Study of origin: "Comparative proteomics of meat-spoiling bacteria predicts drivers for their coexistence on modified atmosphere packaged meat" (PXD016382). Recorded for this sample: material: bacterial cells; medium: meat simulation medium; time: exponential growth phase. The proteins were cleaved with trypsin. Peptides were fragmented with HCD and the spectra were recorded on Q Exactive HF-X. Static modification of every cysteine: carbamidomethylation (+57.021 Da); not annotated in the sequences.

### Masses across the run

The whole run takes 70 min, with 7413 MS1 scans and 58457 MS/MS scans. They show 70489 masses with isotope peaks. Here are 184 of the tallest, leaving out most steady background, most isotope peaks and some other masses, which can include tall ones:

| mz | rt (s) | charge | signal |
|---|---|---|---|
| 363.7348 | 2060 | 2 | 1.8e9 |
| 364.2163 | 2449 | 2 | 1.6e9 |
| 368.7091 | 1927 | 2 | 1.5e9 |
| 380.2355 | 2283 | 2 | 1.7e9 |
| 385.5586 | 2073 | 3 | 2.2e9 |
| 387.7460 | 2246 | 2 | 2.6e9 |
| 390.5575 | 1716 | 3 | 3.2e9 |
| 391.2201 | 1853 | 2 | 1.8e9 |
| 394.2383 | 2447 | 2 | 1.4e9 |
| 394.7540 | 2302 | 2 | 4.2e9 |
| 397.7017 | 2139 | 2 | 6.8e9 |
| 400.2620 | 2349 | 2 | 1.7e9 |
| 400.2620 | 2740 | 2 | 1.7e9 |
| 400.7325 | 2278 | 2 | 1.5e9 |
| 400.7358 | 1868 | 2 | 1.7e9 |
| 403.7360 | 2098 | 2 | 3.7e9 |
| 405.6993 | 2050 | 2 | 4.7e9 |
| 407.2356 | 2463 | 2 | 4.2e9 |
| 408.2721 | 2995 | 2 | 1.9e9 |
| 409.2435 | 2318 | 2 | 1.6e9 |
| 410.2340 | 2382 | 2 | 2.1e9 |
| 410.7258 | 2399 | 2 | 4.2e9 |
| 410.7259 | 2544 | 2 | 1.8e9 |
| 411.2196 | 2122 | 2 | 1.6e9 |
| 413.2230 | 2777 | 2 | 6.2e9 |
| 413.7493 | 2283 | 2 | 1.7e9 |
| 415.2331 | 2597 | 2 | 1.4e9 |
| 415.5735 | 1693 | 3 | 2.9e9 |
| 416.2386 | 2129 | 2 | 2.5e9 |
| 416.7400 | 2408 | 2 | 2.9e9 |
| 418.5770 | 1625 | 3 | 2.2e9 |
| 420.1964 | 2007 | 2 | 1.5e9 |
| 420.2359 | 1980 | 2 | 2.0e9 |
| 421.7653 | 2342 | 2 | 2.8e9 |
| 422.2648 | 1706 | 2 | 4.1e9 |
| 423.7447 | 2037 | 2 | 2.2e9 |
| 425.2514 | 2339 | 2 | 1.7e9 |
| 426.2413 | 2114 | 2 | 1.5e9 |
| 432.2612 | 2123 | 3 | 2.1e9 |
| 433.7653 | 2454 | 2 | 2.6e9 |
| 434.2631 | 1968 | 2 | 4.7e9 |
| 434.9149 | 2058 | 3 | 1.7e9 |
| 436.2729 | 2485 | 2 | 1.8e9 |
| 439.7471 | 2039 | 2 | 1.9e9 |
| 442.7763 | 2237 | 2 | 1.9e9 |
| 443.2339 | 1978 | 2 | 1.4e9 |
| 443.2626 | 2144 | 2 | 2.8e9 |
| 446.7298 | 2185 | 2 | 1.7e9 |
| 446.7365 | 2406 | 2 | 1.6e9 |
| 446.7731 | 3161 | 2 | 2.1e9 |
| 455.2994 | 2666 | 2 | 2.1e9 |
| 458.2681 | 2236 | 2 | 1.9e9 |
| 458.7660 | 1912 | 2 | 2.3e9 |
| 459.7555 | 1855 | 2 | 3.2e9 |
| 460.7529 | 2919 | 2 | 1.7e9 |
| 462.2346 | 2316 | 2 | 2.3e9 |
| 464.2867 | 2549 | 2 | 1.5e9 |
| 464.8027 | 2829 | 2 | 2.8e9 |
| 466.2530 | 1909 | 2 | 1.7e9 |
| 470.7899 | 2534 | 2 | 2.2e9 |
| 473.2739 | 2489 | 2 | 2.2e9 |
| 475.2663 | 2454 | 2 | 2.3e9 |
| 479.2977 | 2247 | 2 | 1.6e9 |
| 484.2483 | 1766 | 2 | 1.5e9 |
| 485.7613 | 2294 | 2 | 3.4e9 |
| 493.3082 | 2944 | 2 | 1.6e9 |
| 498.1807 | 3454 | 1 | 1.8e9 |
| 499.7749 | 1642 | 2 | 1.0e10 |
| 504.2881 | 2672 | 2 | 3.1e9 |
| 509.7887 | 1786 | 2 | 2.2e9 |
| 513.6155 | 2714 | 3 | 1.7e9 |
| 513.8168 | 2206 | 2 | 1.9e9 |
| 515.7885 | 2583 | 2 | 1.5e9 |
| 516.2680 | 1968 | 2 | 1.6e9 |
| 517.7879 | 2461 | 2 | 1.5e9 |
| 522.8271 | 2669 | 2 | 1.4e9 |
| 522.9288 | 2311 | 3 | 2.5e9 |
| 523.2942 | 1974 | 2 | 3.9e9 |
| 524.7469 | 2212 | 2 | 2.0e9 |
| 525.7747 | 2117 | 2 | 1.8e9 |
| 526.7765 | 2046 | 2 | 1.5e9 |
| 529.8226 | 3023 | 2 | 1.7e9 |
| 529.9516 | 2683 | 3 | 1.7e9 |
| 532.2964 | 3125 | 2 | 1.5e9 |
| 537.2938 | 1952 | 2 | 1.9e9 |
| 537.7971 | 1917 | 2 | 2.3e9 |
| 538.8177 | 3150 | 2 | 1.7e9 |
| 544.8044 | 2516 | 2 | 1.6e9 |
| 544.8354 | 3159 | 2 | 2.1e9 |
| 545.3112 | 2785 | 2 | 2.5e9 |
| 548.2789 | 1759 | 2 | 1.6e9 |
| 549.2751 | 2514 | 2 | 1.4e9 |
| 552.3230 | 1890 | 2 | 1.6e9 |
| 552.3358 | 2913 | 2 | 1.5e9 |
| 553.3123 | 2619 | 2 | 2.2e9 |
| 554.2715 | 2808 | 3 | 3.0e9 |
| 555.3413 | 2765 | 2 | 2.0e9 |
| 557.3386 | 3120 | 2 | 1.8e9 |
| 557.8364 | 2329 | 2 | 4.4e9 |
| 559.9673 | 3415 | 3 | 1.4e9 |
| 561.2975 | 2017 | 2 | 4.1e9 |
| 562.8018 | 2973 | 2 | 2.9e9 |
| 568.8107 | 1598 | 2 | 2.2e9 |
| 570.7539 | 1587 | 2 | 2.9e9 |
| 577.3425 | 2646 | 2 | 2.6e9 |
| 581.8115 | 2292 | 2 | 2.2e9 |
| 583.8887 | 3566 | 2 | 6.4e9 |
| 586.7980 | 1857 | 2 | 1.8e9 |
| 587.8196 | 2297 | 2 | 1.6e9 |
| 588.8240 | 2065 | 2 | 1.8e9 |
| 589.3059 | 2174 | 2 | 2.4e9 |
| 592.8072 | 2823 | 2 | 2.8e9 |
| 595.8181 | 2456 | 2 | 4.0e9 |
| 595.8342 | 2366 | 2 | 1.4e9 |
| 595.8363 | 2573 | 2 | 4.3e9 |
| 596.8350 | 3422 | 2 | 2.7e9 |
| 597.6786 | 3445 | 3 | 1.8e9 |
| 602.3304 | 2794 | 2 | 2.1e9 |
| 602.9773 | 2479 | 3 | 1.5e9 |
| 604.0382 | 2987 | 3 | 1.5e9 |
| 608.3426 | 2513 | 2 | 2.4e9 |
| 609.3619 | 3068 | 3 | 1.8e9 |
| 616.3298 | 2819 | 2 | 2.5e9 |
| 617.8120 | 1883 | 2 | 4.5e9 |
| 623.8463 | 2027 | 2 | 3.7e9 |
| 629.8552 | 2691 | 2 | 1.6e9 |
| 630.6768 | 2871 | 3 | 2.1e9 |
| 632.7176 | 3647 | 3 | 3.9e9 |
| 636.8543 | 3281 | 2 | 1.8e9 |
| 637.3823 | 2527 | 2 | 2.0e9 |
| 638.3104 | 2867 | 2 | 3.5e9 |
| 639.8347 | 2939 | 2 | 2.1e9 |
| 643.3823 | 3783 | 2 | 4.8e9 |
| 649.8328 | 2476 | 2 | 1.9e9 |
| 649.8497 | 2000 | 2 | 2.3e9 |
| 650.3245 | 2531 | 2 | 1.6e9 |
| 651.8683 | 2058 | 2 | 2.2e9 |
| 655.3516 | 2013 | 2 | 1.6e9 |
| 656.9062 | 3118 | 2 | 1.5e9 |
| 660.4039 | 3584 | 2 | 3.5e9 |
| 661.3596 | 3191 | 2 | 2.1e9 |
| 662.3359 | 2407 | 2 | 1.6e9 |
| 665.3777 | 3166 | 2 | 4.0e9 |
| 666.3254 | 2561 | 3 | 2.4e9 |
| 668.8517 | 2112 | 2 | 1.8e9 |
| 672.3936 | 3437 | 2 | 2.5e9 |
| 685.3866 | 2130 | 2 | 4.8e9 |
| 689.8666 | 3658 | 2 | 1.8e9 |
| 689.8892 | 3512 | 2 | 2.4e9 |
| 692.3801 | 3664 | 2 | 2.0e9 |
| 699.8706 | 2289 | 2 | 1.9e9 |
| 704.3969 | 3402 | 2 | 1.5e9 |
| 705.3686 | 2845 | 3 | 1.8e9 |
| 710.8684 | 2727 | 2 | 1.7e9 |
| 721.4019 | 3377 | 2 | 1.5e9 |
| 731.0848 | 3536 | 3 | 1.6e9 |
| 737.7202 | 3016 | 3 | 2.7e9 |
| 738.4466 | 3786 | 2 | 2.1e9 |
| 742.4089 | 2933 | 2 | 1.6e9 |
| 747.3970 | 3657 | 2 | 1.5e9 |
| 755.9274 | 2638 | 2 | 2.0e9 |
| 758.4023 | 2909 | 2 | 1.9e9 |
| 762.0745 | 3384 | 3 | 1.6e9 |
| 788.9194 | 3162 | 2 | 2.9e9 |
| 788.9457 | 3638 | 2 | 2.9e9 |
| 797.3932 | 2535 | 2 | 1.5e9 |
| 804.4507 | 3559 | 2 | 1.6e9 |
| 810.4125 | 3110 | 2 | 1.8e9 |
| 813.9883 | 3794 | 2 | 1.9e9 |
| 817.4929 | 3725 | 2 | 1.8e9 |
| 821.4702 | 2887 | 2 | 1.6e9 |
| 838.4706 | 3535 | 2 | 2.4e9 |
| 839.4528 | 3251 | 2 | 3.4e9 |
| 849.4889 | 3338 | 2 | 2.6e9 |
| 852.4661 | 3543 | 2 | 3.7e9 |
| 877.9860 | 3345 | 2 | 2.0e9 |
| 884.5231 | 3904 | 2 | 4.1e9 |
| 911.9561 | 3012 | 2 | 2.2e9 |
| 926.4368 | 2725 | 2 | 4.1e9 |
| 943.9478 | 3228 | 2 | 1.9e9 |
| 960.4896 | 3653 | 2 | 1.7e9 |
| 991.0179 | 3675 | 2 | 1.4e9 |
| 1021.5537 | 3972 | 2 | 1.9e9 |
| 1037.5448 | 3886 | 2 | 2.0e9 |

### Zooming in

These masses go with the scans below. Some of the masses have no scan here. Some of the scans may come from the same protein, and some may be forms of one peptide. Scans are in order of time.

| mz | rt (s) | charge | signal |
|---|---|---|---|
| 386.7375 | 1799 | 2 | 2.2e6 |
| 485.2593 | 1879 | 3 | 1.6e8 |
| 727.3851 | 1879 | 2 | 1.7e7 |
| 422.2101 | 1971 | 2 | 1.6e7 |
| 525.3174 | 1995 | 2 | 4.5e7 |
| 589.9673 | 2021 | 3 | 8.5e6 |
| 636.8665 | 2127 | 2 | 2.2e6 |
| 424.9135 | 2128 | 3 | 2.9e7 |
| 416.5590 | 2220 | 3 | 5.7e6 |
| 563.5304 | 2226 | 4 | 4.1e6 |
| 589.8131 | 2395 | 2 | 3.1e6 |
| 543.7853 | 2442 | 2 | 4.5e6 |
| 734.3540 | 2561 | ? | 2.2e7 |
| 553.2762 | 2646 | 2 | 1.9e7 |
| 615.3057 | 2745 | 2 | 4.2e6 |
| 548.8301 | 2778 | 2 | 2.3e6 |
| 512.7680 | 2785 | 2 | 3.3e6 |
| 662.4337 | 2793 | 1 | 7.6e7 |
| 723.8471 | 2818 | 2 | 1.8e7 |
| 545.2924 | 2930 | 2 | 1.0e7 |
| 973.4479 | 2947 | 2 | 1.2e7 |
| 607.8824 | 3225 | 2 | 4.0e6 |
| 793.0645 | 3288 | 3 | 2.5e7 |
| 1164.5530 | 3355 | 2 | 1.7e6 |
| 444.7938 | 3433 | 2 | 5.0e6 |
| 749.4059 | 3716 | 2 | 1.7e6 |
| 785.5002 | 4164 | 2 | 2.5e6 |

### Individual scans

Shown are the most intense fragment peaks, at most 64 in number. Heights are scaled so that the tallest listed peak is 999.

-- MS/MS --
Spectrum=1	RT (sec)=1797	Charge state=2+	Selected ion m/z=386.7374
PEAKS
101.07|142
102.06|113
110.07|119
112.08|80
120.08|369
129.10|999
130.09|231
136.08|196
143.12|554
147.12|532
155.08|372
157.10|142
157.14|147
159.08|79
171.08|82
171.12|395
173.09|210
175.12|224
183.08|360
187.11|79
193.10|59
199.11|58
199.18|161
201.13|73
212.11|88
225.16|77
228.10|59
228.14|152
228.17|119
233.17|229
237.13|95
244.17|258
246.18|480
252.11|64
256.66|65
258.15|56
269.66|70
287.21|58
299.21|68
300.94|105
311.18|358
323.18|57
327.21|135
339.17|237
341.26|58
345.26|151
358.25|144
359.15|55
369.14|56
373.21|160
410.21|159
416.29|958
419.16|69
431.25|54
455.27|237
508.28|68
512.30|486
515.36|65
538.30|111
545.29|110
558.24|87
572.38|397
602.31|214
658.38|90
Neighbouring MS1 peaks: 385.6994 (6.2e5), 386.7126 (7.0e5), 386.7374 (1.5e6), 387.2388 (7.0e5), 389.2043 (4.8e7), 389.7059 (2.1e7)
Assigned peaks: 129.10: y1-H2O; 416.29: y4; 147.12: y1; 246.18: y2; 572.38: y6; 183.08: b2-H2O; 339.17: b4-H2O; 130.09: y1-NH3; 173.09: a2; 410.21: b5-H2O; 228.14: internal AGV; 345.26: y3; 327.21: internal GVAV; 228.17: y2-H2O; 102.06: a1; 515.36: y5
ID: EAGVAVVK - 0.99
From: Putative phosphatidylglycerol lysyltransferase (BTBSAS_260009, A0A1D2JS79)

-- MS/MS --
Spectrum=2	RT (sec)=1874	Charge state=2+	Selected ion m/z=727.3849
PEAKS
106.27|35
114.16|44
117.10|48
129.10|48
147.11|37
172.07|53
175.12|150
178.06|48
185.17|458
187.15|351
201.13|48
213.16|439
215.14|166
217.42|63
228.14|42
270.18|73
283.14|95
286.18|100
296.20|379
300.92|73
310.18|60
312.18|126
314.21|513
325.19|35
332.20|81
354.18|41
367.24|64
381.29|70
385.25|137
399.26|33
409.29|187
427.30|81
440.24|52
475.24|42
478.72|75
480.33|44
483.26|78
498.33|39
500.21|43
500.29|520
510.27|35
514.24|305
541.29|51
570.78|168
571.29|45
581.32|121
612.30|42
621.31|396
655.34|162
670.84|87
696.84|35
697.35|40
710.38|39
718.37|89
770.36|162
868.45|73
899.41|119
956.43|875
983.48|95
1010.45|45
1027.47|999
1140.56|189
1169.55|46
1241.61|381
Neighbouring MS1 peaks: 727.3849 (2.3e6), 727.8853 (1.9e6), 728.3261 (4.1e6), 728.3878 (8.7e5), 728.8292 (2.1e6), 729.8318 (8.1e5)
Assigned peaks: 1027.47: y9; 956.43: y8; 314.21: b3; 185.17: a2; 213.16: b2; 621.31: y11²⁺; 1241.61: y11; 296.20: b3-H2O; 187.15: internal TI-CO; 514.24: y9²⁺; 1140.56: y10; 409.29: b4-H2O; 570.78: y10²⁺; 215.14: internal TI; 655.34: y5; 770.36: y6; 175.12: y1; 385.25: internal VTIA; 312.18: y2; 899.41: y7; 286.18: internal TIA; 718.37: prec-H2O²⁺; 670.84: y12²⁺; 427.30: b4; 478.72: y8²⁺; 440.24: y3; 541.29: y4; 201.13: internal VT; 1010.45: y9-NH3; 480.33: b5-H2O; 612.30: y11-H2O²⁺; 498.33: b5
ID: IVTIAGEDNTQHR - 0.99
From: Peptidase M42 (CNY62_03015, A0A1D2L5S7)

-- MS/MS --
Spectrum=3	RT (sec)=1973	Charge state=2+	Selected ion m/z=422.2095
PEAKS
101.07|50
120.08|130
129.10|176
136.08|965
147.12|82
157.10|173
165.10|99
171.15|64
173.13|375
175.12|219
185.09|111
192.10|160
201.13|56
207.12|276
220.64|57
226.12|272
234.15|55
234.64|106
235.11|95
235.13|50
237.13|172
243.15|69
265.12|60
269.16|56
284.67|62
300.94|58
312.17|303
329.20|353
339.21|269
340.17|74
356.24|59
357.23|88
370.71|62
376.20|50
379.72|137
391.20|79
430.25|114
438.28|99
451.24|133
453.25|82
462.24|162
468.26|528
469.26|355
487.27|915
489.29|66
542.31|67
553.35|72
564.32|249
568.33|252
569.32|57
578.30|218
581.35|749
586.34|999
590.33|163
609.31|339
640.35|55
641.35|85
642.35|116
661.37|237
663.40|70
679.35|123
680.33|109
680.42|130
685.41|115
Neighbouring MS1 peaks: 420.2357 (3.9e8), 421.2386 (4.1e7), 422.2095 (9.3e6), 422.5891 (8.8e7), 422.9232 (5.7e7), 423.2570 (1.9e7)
Assigned peaks: 136.08: imm(Y); 609.31: y5; 207.12: a2; 175.12: y1; 462.24: y4; 120.08: imm(F); 235.11: b2; 391.20: y3
ID: YAFASER - 0.98
From: Putative phosphatidylglycerol lysyltransferase (BTBSAS_260009, A0A1D2JS79)
Likely also present: KNPQIVVGTPGR [z=3] - 243.15: b2; 329.20: y3; 430.25: y4; 468.26: b4; 487.27: y5; 581.35: b5; 586.34: y6; 680.42: b6; 685.41: y7

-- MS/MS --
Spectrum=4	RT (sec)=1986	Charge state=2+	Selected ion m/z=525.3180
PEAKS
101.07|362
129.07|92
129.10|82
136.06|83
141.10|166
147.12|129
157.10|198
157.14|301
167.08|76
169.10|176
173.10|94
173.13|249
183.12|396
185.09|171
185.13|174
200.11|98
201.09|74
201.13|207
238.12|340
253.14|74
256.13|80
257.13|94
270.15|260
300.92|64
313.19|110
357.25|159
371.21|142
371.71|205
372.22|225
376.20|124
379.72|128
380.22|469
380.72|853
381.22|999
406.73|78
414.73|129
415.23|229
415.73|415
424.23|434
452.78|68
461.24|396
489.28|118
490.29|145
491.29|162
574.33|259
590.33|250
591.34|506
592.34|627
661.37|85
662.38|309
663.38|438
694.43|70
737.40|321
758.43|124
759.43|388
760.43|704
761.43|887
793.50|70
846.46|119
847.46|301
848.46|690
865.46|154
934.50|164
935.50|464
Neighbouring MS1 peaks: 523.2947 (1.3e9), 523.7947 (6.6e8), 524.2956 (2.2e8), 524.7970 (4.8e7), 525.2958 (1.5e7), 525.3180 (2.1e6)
Assigned peaks: 101.07: a2; 357.25: y3; 147.12: y1; 257.13: b3; 129.07: b2; 129.10: y1-H2O; 793.50: y7; 694.43: y6; 452.78: y8-NH3²⁺
ID: GAQVSHLPLK - 0.90
From: Protein translocase subunit SecY (secY, A0A1D2JVC3)

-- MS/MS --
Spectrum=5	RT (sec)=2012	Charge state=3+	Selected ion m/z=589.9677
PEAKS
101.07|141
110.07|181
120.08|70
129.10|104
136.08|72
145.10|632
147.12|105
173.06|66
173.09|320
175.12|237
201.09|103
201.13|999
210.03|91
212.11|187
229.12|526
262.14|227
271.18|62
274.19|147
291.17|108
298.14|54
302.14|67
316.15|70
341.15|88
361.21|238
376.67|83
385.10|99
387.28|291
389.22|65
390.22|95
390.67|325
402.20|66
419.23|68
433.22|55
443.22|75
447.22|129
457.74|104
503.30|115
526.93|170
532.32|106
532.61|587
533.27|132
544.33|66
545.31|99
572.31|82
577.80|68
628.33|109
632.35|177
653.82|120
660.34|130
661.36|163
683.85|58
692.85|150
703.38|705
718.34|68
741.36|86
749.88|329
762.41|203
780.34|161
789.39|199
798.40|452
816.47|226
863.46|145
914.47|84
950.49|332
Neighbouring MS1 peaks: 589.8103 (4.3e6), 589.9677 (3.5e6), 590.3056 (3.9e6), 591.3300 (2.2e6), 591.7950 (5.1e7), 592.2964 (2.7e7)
Assigned peaks: 703.38: y6; 145.10: a2; 532.61: y14³⁺; 798.40: y14²⁺; 749.88: y13²⁺; 173.09: b2; 175.12: y1; 816.47: y7; 110.07: imm(H); 632.35: y5; 692.85: y12²⁺; 101.07: imm(Q); 503.30: y4; 628.33: y11²⁺; 390.22: y3; 341.15: internal PNE; 741.36: y13-NH3²⁺; 577.80: y10²⁺; 683.85: y12-H2O²⁺
ID: TAPNETSNHIAELSQR - 0.99
From: HD domain-containing protein (BTBSAS_60087, A0A1D2L385)

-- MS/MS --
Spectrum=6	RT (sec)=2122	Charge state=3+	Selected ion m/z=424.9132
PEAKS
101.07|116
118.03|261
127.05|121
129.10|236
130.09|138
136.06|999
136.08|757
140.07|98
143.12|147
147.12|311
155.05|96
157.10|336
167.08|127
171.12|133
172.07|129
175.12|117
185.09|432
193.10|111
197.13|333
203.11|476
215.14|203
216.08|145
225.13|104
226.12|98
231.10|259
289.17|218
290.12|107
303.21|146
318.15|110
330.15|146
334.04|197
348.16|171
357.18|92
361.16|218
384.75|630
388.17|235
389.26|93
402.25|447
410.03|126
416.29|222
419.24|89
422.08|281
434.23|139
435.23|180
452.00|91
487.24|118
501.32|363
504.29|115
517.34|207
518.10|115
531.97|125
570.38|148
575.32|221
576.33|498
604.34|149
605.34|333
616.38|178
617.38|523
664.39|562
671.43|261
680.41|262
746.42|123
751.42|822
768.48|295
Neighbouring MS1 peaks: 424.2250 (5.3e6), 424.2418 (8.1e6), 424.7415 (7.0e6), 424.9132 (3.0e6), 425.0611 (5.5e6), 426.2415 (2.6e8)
Assigned peaks: 136.08: imm(Y); 384.75: y7²⁺; 147.12: y1; 768.48: y7; 671.43: y6; 129.10: y1-H2O; 388.17: b4-H2O; 570.38: y5; 130.09: y1-NH3; 487.24: b5-H2O; 101.07: a1; 419.24: prec-NH3³⁺
ID: QGGYVPTIRPGK - 0.90
From: Protein translocase subunit SecY (secY, A0A1D2JVC3)

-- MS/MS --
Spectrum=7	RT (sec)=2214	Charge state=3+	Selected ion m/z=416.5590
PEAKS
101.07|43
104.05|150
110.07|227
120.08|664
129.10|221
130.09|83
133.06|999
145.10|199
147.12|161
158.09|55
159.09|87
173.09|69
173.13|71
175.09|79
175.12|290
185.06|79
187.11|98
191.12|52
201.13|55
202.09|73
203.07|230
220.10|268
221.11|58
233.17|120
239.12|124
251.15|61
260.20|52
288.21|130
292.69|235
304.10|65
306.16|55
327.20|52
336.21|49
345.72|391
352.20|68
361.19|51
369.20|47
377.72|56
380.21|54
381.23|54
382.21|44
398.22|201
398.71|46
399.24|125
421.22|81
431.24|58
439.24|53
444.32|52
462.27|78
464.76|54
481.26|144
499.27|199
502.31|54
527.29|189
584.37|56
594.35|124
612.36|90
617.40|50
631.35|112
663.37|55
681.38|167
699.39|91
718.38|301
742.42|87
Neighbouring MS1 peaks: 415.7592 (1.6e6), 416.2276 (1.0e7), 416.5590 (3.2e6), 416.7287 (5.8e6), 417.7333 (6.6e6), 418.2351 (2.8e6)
Assigned peaks: 120.08: imm(F); 129.10: y1-H2O; 145.10: a2; 527.29: y5; 147.12: y1; 159.09: imm(W); 742.42: y7; 130.09: y1-NH3; 173.09: b2; 464.76: y8²⁺; 361.19: b6²⁺
ID: TAFWSKPPADK - 0.99
From: HD domain-containing protein (BTBSAS_60087, A0A1D2L385)

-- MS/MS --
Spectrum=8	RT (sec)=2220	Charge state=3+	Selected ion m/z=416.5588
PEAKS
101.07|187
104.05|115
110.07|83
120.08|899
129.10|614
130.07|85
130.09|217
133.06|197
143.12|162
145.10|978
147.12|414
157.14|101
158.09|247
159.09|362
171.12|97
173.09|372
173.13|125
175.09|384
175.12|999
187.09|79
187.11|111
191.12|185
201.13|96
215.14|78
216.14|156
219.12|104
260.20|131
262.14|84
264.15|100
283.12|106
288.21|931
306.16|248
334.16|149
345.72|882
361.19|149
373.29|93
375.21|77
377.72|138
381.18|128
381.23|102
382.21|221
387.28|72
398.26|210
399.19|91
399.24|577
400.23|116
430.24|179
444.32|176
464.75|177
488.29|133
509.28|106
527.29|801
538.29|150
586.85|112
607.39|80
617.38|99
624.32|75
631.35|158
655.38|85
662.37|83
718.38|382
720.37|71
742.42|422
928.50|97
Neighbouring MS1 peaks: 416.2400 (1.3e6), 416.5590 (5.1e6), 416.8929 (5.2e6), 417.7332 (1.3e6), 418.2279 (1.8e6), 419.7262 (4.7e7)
Same precursor as scan 7 and at about the same time. Recurring here: that scan's b2, b6²⁺, y1, y5, y7 and y8²⁺.
Assigned peaks: 145.10: a2; 120.08: imm(F); 527.29: y5; 129.10: y1-H2O; 742.42: y7; 147.12: y1; 173.09: b2; 159.09: imm(W); 130.09: y1-NH3; 430.24: y4; 464.75: y8²⁺; 538.29: y9²⁺; 361.19: b6²⁺; 381.18: internal PPAD; 509.28: y5-H2O; 264.15: y5²⁺; 928.50: y8; 655.38: y6; 262.14: y2
ID: TAFWSKPPADK - 0.99
From: HD domain-containing protein (BTBSAS_60087, A0A1D2L385)

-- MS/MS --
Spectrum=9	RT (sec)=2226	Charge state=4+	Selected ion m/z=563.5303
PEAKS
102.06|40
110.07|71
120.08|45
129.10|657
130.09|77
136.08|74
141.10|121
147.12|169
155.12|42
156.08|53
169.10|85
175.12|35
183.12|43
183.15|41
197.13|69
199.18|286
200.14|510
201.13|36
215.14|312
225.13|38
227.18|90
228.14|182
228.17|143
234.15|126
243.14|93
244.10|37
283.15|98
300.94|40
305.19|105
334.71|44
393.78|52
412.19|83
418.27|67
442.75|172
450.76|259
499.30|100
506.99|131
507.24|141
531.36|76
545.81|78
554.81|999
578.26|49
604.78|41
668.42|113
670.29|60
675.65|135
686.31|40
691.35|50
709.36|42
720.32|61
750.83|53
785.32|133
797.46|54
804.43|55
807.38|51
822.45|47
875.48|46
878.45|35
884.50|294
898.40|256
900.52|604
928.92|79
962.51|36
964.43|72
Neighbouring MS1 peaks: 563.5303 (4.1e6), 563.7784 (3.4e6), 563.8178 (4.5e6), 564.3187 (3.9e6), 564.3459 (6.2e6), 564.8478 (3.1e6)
Assigned peaks: 129.10: y1-H2O; 199.18: a2; 147.12: y1; 507.24: y17⁴⁺ M+1; 675.65: y17³⁺; 506.99: y17⁴⁺; 227.18: b2; 928.92: y15²⁺; 130.09: y1-NH3; 136.08: imm(Y); 964.43: y16²⁺; 110.07: imm(H); 720.32: y6; 750.83: y12²⁺; 807.38: y13²⁺; 604.78: y10²⁺; 102.06: imm(E); 686.31: y11²⁺
ID: LLPANEIEYHDHVNENSEK - 0.90
From: Putative phosphatidylglycerol lysyltransferase (BTBSAS_260009, A0A1D2JS79)

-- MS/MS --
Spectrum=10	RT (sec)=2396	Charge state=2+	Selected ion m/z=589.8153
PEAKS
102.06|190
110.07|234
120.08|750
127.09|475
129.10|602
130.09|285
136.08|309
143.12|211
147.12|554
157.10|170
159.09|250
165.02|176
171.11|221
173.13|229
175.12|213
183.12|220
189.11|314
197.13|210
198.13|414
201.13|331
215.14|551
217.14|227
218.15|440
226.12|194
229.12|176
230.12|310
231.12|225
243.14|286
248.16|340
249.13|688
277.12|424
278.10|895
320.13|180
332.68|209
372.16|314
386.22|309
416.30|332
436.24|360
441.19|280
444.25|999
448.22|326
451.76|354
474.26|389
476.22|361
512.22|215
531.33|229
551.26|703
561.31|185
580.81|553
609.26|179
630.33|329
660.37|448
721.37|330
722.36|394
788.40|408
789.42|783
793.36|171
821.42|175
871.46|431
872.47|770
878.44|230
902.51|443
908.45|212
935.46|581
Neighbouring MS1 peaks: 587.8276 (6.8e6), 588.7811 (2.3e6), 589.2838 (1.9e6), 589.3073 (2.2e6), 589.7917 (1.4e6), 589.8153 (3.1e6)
Assigned peaks: 789.42: y6; 120.08: imm(F); 249.13: a2; 129.10: y1-H2O; 147.12: y1; 580.81: prec-H2O²⁺; 660.37: y5; 902.51: y7; 277.12: b2; 451.76: y7²⁺; 416.30: y3; 130.09: y1-NH3; 531.33: y4; 102.06: a1
ID: EFLEEDLRK - 0.99
From: Ktr system potassium uptake protein D (ktrD, A0A1D2K2F8)

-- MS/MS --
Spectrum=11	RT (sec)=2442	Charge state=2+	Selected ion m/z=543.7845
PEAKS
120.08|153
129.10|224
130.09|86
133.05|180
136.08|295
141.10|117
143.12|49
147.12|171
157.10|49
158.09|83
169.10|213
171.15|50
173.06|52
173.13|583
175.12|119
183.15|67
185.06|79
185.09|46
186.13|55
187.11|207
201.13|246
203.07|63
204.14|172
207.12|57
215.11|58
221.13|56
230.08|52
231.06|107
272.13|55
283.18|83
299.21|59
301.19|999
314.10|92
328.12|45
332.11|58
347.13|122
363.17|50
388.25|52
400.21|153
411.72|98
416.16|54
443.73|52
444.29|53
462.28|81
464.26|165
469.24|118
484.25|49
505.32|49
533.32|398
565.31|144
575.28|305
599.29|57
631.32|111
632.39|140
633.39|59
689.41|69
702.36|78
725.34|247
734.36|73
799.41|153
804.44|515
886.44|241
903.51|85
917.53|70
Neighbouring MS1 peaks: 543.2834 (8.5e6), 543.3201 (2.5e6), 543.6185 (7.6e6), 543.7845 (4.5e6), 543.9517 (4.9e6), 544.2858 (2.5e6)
Assigned peaks: 173.13: a2; 136.08: imm(Y); 201.13: b2; 886.44: y8; 129.10: y1-H2O; 147.12: y1; 120.08: imm(F); 400.21: y7²⁺; 799.41: y7; 631.32: y5; 130.09: y1-NH3; 702.36: y6; 443.73: y8²⁺; 484.25: y4
ID: SISPAFSSYK - 0.99
From: Protein-tyrosine-phosphatase (CNY62_04300, A0A1D2L2Z5)
Likely also present: KGIYAVGDVCTYPGK [z=3] - 186.13: b2; 204.14: y2; 299.21: b3; 301.19: y3; 462.28: b4; 464.26: y4; 533.32: b5; 565.31: y5; 689.41: b7; 725.34: y6; 804.44: b8; 903.51: b9

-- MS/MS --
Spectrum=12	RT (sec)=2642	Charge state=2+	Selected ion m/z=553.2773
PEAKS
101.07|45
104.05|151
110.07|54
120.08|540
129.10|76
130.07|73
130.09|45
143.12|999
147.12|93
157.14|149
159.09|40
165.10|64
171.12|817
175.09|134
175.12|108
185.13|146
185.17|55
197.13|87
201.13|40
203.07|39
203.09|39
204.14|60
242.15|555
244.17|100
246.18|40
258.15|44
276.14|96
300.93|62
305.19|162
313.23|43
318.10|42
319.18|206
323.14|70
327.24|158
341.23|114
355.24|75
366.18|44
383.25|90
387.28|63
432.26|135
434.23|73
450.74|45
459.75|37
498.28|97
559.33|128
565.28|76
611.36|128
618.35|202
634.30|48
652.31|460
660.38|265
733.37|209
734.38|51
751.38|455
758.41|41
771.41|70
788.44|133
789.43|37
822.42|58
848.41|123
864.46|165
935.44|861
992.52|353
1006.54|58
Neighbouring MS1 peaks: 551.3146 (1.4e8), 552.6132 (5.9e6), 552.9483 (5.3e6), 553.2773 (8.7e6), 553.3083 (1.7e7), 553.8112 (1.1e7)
Assigned peaks: 143.12: a2; 935.44: y8; 171.12: b2; 733.37: y6; 319.18: y3; 618.35: y5; 432.26: y4; 848.41: y7; 175.12: y1; 258.15: b3; 318.10: internal SDD; 159.09: imm(W)
ID: AVSDDWLGSR - 0.99
From: Putative phosphatidylglycerol lysyltransferase (BTBSAS_260009, A0A1D2JS79)
Likely also present: IGALVSMETGK [z=2] - 147.12: y1; 204.14: y2; 242.15: b3; 305.19: y3; 355.24: b4; 434.23: y4; 565.28: y5; 652.31: y6; 751.38: y7; 864.46: y8; 992.52: y10

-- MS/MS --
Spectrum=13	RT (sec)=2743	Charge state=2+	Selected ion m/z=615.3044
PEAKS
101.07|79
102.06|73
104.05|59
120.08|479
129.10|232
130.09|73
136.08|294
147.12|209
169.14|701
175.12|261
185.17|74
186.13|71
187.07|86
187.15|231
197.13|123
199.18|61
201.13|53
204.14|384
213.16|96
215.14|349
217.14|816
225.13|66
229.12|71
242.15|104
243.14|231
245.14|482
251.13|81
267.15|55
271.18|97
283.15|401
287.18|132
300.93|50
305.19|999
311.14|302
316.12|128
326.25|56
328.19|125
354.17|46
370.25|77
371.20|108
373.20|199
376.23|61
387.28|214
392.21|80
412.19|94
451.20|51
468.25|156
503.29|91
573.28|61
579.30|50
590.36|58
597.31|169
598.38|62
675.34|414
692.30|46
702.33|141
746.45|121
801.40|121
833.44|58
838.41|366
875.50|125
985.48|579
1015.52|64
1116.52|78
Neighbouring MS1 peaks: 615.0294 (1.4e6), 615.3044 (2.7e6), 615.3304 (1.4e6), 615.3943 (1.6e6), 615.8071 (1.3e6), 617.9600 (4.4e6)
Assigned peaks: 217.14: a2; 985.48: y8; 245.14: b2; 120.08: imm(F); 675.34: y6; 838.41: y7; 136.08: imm(Y); 129.10: y1-H2O; 147.12: y1; 503.29: y4; 392.21: b3; 101.07: imm(Q); 1116.52: y9; 102.06: imm(E); 130.09: y1-NH3; 104.05: imm(M)
ID: LMFYGDEQVK - 0.99
From: Putative phosphatidylglycerol lysyltransferase (BTBSAS_260009, A0A1D2JS79)
Likely also present: ELIEGVTITQK [z=2] - 243.14: b2; 376.23: y3; 590.36: y5; 746.45: y7; 875.50: y8

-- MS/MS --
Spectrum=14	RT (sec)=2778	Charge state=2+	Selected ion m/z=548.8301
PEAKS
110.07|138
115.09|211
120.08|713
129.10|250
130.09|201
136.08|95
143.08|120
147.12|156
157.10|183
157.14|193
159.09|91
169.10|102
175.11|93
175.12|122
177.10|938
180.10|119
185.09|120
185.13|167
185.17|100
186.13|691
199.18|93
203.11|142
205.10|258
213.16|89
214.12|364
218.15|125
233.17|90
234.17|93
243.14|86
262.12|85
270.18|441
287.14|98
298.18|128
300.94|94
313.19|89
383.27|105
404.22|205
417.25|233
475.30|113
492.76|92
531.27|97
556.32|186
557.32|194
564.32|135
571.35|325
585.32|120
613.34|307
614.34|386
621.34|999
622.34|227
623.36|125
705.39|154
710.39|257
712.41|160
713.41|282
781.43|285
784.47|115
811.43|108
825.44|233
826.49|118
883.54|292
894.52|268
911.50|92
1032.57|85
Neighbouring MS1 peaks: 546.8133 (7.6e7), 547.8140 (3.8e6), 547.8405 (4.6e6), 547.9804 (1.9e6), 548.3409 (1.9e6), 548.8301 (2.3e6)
Assigned peaks: 186.13: a2; 214.12: b2; 571.35: y5; 883.54: y8; 129.10: y1-H2O; 130.09: y1-NH3; 147.12: y1; 623.36: b6; 784.47: y7; 313.19: b3
ID: NVVNVPLVDK - 0.99
From: Protein-tyrosine-phosphatase (CNY62_04300, A0A1D2L2Z5)

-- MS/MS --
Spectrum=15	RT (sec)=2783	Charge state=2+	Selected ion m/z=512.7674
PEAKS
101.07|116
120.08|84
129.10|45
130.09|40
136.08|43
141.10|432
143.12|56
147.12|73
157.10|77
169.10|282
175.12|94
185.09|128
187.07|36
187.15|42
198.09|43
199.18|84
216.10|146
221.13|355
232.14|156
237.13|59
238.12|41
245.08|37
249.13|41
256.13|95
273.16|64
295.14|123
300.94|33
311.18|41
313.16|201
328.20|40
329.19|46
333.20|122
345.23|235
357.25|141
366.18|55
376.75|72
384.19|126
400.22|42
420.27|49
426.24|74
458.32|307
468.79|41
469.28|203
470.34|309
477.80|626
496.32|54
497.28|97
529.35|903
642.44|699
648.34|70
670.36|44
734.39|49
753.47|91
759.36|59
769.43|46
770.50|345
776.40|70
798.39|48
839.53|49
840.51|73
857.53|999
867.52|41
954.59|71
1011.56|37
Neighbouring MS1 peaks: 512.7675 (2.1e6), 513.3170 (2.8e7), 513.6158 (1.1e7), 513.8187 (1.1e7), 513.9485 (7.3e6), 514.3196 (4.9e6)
Assigned peaks: 221.13: a2; 333.20: y2; 101.07: imm(Q); 120.08: imm(F); 147.12: y1; 648.34: y5; 776.40: y6; 129.10: y1-H2O; 249.13: b2; 130.09: y1-NH3
ID: TFQSLDWK - 0.90
From: HD domain-containing protein (BTBSAS_60087, A0A1D2L385)
Likely also present: APSQLAILGR [z=2] - 169.10: b2; 175.12: y1; 232.14: y2; 256.13: b3; 345.23: y3; 384.19: b4; 458.32: y4; 497.28: b5; 529.35: y5; 642.44: y6; 770.50: y7; 857.53: y8; 954.59: y9

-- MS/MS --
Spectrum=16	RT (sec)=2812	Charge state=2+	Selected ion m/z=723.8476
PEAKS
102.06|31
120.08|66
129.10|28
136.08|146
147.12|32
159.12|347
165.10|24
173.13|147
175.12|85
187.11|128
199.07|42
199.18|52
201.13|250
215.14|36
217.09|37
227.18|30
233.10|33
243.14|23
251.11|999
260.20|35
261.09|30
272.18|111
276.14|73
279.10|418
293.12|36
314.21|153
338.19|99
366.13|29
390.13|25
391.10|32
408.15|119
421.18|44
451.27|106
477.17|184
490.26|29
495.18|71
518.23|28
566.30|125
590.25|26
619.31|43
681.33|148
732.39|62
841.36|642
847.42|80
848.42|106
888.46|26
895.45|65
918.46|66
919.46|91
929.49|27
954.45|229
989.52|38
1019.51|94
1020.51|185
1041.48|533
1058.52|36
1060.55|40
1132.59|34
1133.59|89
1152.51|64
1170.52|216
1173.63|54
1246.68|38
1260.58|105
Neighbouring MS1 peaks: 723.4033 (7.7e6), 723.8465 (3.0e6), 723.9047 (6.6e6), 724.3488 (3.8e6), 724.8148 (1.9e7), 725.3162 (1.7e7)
Assigned peaks: 159.12: a2; 136.08: imm(Y); 187.11: b2; 1260.58: y10; 895.45: y7; 732.39: y6; 619.31: y5; 1058.52: y8; 260.20: y2; 147.12: y1; 102.06: imm(E); 490.26: y4; 366.13: internal SDY; 129.10: y1-H2O
ID: SVSDYYLEDDIK - 0.99
From: GNAT family N-acetyltransferase (CNY62_05155, A0A1D2LNK5)
Likely also present: DYESICDDIYR [z=2] - 175.12: y1; 279.10: b2; 338.19: y2; 408.15: b3; 451.27: y3; 495.18: b4; 566.30: y4; 681.33: y5; 841.36: y6; 954.45: y7; 1041.48: y8; 1170.52: y9

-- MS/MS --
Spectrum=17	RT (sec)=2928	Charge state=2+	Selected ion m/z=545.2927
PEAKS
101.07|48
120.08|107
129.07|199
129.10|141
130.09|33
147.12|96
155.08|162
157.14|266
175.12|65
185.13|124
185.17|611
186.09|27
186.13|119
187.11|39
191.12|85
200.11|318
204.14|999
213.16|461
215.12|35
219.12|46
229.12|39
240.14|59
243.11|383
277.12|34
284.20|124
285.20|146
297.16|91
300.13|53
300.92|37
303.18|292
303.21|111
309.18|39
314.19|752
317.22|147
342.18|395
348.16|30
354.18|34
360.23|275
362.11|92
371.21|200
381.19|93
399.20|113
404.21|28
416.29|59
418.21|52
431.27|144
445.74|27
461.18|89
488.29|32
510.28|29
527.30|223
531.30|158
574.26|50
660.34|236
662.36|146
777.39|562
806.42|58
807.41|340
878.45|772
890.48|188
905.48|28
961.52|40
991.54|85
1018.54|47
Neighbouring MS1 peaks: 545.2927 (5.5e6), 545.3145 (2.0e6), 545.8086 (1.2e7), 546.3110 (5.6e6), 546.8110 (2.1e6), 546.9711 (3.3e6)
Assigned peaks: 204.14: y2; 777.39: y7; 200.11: b3; 129.07: b2; 890.48: y8; 317.22: y3; 662.36: y6; 129.10: y1-H2O; 186.13: y2-H2O; 147.12: y1; 362.11: internal DMD; 461.18: internal DMDV; 416.29: y4; 101.07: a2; 1018.54: y10; 961.52: y9; 187.11: y2-NH3; 130.09: y1-NH3; 445.74: y8²⁺
ID: AGAIDMDVLGK - 0.99
From: HD domain-containing protein (BTBSAS_60087, A0A1D2L385)

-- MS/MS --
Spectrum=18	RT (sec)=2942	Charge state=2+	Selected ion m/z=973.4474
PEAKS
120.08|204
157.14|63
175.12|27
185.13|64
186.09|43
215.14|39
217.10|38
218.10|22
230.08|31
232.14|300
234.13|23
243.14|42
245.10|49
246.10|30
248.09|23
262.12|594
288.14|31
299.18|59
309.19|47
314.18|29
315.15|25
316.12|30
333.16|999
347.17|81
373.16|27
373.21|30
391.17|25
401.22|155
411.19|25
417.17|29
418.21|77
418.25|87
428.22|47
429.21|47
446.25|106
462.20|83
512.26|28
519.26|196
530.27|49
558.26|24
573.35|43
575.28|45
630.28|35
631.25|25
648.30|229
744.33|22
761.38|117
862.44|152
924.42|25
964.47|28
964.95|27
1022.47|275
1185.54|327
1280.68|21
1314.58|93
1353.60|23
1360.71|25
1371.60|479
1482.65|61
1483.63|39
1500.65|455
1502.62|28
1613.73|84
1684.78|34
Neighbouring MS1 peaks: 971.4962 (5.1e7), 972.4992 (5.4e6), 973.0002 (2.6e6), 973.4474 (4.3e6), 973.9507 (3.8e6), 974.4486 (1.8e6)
Assigned peaks: 333.16: b3; 262.12: b2; 1371.60: y12; 1500.65: y13; 1185.54: y10; 232.14: y2; 1022.47: y9; 648.30: y6; 120.08: imm(F); 519.26: y5; 862.44: y8; 761.38: y7; 446.25: b4; 1314.58: y11; 418.25: a4; 1613.73: y14; 347.17: y3; 418.21: y4; 185.13: internal AI; 157.14: internal AI-CO; 1482.65: y13-H2O; 299.18: internal NAI; 245.10: b2-NH3; 428.22: internal NAIE; 186.09: internal NA; 243.14: internal IE; 215.14: internal TI; 1483.63: y13-NH3; 1684.78: y15; 316.12: internal EGE; 314.18: internal AIE; 175.12: y1; 315.15: b3-H2O; 924.42: b8; 558.26: b5-NH3; 234.13: a2; 1353.60: y12-H2O; 744.33: b7-NH3
ID: FNAIEGEYCTIETADGR - 0.99
From: Peptidase M42 (CNY62_03015, A0A1D2L5S7)

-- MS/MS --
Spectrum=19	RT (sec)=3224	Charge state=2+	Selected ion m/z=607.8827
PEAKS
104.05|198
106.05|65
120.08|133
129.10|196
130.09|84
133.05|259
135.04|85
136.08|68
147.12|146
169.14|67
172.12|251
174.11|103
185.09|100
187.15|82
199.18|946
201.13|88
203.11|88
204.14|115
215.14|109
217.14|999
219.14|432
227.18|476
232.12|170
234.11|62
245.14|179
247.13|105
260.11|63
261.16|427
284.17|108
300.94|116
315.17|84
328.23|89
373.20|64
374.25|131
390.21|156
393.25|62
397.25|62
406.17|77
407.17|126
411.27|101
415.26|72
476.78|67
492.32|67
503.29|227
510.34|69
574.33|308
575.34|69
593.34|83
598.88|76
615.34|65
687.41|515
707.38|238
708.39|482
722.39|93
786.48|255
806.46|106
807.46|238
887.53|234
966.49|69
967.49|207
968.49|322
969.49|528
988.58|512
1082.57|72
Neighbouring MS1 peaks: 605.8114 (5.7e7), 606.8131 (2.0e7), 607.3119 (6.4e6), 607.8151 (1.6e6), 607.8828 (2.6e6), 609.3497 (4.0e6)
Assigned peaks: 199.18: a2; 687.41: y6; 988.58: y9; 227.18: b2; 261.16: y2; 574.33: y5; 786.48: y7; 887.53: y8; 503.29: y4; 129.10: y1-H2O; 147.12: y1; 374.25: y3; 411.27: b4-H2O; 328.23: b3; 130.09: y1-NH3; 598.88: prec-H2O²⁺; 415.26: internal LTTV; 510.34: b5-H2O
ID: LLTTVIAEINK - 0.99
From: GNAT family N-acetyltransferase (CNY62_05155, A0A1D2LNK5)

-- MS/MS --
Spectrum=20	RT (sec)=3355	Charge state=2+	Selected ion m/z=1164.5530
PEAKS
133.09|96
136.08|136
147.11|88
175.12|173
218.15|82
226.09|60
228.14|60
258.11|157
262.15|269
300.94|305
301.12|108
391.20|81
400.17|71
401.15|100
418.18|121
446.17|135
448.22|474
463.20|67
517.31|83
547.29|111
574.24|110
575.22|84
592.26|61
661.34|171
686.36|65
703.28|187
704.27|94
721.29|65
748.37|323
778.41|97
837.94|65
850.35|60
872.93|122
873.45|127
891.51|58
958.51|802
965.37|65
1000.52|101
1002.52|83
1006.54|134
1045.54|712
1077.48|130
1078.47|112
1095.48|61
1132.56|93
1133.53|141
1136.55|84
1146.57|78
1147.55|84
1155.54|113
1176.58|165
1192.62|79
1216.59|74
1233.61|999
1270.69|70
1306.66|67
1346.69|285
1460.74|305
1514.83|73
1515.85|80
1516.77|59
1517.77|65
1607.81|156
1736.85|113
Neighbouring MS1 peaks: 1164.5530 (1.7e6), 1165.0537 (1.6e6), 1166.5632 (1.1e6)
Assigned peaks: 1233.61: y12; 958.51: y9; 1045.54: y10; 448.22: y4; 748.37: y7; 1460.74: y14; 1346.69: y13; 262.15: y2; 703.28: b6-H2O; 175.12: y1; 661.34: y6; 1176.58: y11; 258.11: internal QE; 1607.81: y15; 136.08: imm(Y); 446.17: b4-H2O; 1077.48: b9-H2O; 1155.54: prec-H2O²⁺; 1736.85: y16; 1078.47: b9-NH3; 547.29: y5; 574.24: b5-H2O; 301.12: b3; 704.27: b6-NH3; 575.22: b5-NH3; 391.20: y3; 1216.59: y12-NH3; 463.20: internal NGYQ; 721.29: b6; 1095.48: b9; 850.35: b7-H2O; 228.14: internal NL; 226.09: b2-H2O
ID: ENGYQEFNLGMSPLSNVGESR - 0.99
From: Putative phosphatidylglycerol lysyltransferase (BTBSAS_260009, A0A1D2JS79)

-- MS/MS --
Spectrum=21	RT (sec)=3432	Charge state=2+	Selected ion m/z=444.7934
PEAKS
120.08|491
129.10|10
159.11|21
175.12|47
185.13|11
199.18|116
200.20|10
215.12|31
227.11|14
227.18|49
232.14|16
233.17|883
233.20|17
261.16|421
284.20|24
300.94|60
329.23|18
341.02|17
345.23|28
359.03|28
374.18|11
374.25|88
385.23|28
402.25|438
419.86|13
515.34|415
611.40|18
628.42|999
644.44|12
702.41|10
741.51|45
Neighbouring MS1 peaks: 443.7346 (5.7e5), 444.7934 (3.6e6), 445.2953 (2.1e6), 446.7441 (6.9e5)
Assigned peaks: 628.42: y6; 233.17: a2; 120.08: imm(F); 402.25: y4; 261.16: b2; 515.34: y5; 199.18: internal IL-CO; 374.25: b3; 227.18: internal IL; 175.12: y1; 741.51: y7; 215.12: y2-NH3; 345.23: y3; 385.23: y4-NH3; 284.20: internal LIG; 611.40: y6-NH3; 232.14: y2
ID: FILIGLGR - 0.99
From: Putative phosphatidylglycerol lysyltransferase (BTBSAS_260009, A0A1D2JS79)

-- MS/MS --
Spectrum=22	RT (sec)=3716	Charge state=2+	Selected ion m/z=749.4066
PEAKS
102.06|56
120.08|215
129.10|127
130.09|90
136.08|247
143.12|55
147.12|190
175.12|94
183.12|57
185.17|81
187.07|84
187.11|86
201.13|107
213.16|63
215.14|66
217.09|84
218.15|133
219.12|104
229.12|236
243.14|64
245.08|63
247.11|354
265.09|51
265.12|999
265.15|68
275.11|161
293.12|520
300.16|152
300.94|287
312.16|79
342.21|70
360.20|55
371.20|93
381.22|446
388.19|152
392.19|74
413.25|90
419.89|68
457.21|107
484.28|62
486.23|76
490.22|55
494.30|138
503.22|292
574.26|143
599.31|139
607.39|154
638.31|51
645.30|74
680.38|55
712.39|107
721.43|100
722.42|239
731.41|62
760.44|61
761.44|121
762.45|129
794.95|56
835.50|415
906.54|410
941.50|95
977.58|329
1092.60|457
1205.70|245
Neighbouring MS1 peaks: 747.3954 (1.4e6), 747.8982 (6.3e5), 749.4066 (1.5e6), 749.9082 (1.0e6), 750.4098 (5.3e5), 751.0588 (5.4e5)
Assigned peaks: 265.12: a2; 293.12: b2; 1092.60: y10; 381.22: y3; 835.50: y7; 906.54: y8; 977.58: y9; 503.22: b4-H2O; 136.08: imm(Y); 1205.70: y11; 722.42: y6; 229.12: internal LD; 147.12: y1; 275.11: b2-H2O; 607.39: y5; 300.16: internal LDA; 388.19: b3-H2O; 574.26: b5-H2O; 494.30: y4; 218.15: y2; 129.10: y1-H2O; 201.13: y2-NH3; 371.20: internal LDAA; 130.09: y1-NH3; 413.25: internal ALDL; 187.07: internal DA; 392.19: internal YLD; 645.30: b6-H2O; 342.21: internal LDL; 102.06: a1
ID: EYLDAALDLIYAK - 0.99
From: Protein-tyrosine-phosphatase (CNY62_04300, A0A1D2L2Z5)

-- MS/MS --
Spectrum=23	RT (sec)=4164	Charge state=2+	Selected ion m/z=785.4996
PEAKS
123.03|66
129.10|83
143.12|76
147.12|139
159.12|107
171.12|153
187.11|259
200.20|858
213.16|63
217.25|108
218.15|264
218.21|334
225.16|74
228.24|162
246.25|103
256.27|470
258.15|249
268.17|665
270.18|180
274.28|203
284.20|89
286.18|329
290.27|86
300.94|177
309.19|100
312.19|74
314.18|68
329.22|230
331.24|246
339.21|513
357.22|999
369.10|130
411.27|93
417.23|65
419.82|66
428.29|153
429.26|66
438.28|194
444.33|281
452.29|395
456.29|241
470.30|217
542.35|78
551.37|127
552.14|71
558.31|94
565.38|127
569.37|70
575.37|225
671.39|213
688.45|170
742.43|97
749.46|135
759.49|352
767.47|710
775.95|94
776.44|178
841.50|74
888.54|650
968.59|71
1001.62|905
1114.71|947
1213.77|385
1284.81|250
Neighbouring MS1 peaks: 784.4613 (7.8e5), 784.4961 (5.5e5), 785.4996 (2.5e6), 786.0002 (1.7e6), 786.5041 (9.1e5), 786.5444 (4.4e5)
Assigned peaks: 357.22: b4; 1114.71: y10; 1001.62: y9; 268.17: b3-H2O; 888.54: y8; 339.21: b4-H2O; 1213.77: y11; 759.49: y7; 286.18: b3; 444.33: y4; 218.15: y2; 187.11: b2; 1284.81: y12; 258.15: internal SVA; 331.24: y3; 456.29: b5; 329.22: a4; 575.37: y5; 438.28: b5-H2O; 270.18: internal VAV; 688.45: y6; 428.29: a5; 171.12: internal VA; 147.12: y1; 551.37: b6-H2O; 159.12: a2; 129.10: y1-H2O; 143.12: internal VA-CO; 569.37: b6; 314.18: internal LEA; 429.26: internal ALML; 213.16: internal VL
ID: VSVAVLLEALMLLAK - 0.99
From: Peptidase M42 (CNY62_03015, A0A1D2L5S7)

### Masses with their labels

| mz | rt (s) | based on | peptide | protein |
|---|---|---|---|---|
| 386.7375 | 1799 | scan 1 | EAGVAVVK | Putative phosphatidylglycerol lysyltransferase (A0A1D2JS79) |
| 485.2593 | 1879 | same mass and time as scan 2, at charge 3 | IVTIAGEDNTQHR | Peptidase M42 (A0A1D2L5S7) |
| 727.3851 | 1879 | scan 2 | IVTIAGEDNTQHR | Peptidase M42 (A0A1D2L5S7) |
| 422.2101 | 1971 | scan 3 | YAFASER | Putative phosphatidylglycerol lysyltransferase (A0A1D2JS79) |
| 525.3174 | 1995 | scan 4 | GAQVSHLPLK | secY |
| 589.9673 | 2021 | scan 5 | TAPNETSNHIAELSQR | HD domain-containing protein (A0A1D2L385) |
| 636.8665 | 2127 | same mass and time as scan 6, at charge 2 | QGGYVPTIRPGK | secY |
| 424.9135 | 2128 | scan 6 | QGGYVPTIRPGK | secY |
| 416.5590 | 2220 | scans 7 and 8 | TAFWSKPPADK | HD domain-containing protein (A0A1D2L385) |
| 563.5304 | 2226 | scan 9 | LLPANEIEYHDHVNENSEK | Putative phosphatidylglycerol lysyltransferase (A0A1D2JS79) |
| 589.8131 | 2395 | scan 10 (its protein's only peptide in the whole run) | EFLEEDLRK | ktrD (rests on one peptide) |
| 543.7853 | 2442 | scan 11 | SISPAFSSYK | Protein-tyrosine-phosphatase (A0A1D2L2Z5) |
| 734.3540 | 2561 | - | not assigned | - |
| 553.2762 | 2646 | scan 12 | AVSDDWLGSR | Putative phosphatidylglycerol lysyltransferase (A0A1D2JS79) |
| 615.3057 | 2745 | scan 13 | LMFYGDEQVK | Putative phosphatidylglycerol lysyltransferase (A0A1D2JS79) |
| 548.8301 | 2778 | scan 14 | NVVNVPLVDK | Protein-tyrosine-phosphatase (A0A1D2L2Z5) |
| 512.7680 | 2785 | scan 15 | TFQSLDWK | HD domain-containing protein (A0A1D2L385) |
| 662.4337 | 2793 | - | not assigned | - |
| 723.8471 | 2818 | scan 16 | SVSDYYLEDDIK | GNAT family N-acetyltransferase (A0A1D2LNK5) |
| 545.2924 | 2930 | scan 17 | AGAIDMDVLGK | HD domain-containing protein (A0A1D2L385) |
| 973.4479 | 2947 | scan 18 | FNAIEGEYCTIETADGR | Peptidase M42 (A0A1D2L5S7) |
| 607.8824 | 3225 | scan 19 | LLTTVIAEINK | GNAT family N-acetyltransferase (A0A1D2LNK5) |
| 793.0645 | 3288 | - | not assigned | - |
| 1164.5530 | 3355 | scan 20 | ENGYQEFNLGMSPLSNVGESR | Putative phosphatidylglycerol lysyltransferase (A0A1D2JS79) |
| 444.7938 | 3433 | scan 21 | FILIGLGR | Putative phosphatidylglycerol lysyltransferase (A0A1D2JS79) |
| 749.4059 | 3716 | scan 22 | EYLDAALDLIYAK | Protein-tyrosine-phosphatase (A0A1D2L2Z5) |
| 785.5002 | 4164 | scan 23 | VSVAVLLEALMLLAK | Peptidase M42 (A0A1D2L5S7) |

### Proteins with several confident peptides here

- Scans 1, 3, 9, 12, 13, 20 and 21: 7 peptides of Putative phosphatidylglycerol lysyltransferase (BTBSAS_260009, A0A1D2JS79). These scans cover residues 119-128, 378-385, 676-685, 702-709, 759-786 and 844-862 of its 875 residues.
- Scans 2, 18 and 23: 3 peptides of Peptidase M42 (CNY62_03015, A0A1D2L5S7). These scans cover residues 52-64, 96-112 and 188-202 of its 348 residues.
- Scans 4 and 6: 2 peptides of Protein translocase subunit SecY (secY, A0A1D2JVC3). These scans cover residues 256-265 and 344-355 of its 431 residues.
- Scans 5, 7, 8, 15 and 17: 4 peptides of HD domain-containing protein (BTBSAS_60087, A0A1D2L385). These scans cover residues 15-25, 245-252, 267-282 and 338-348 of its 420 residues.
- Scans 11, 14 and 22: 3 peptides of Protein-tyrosine-phosphatase (CNY62_04300, A0A1D2L2Z5). These scans cover residues 38-47, 71-80 and 209-221 of its 249 residues.
- Scans 16 and 19: 2 peptides of GNAT family N-acetyltransferase (CNY62_05155, A0A1D2LNK5). These scans cover residues 91-101 and 127-138 of its 144 residues.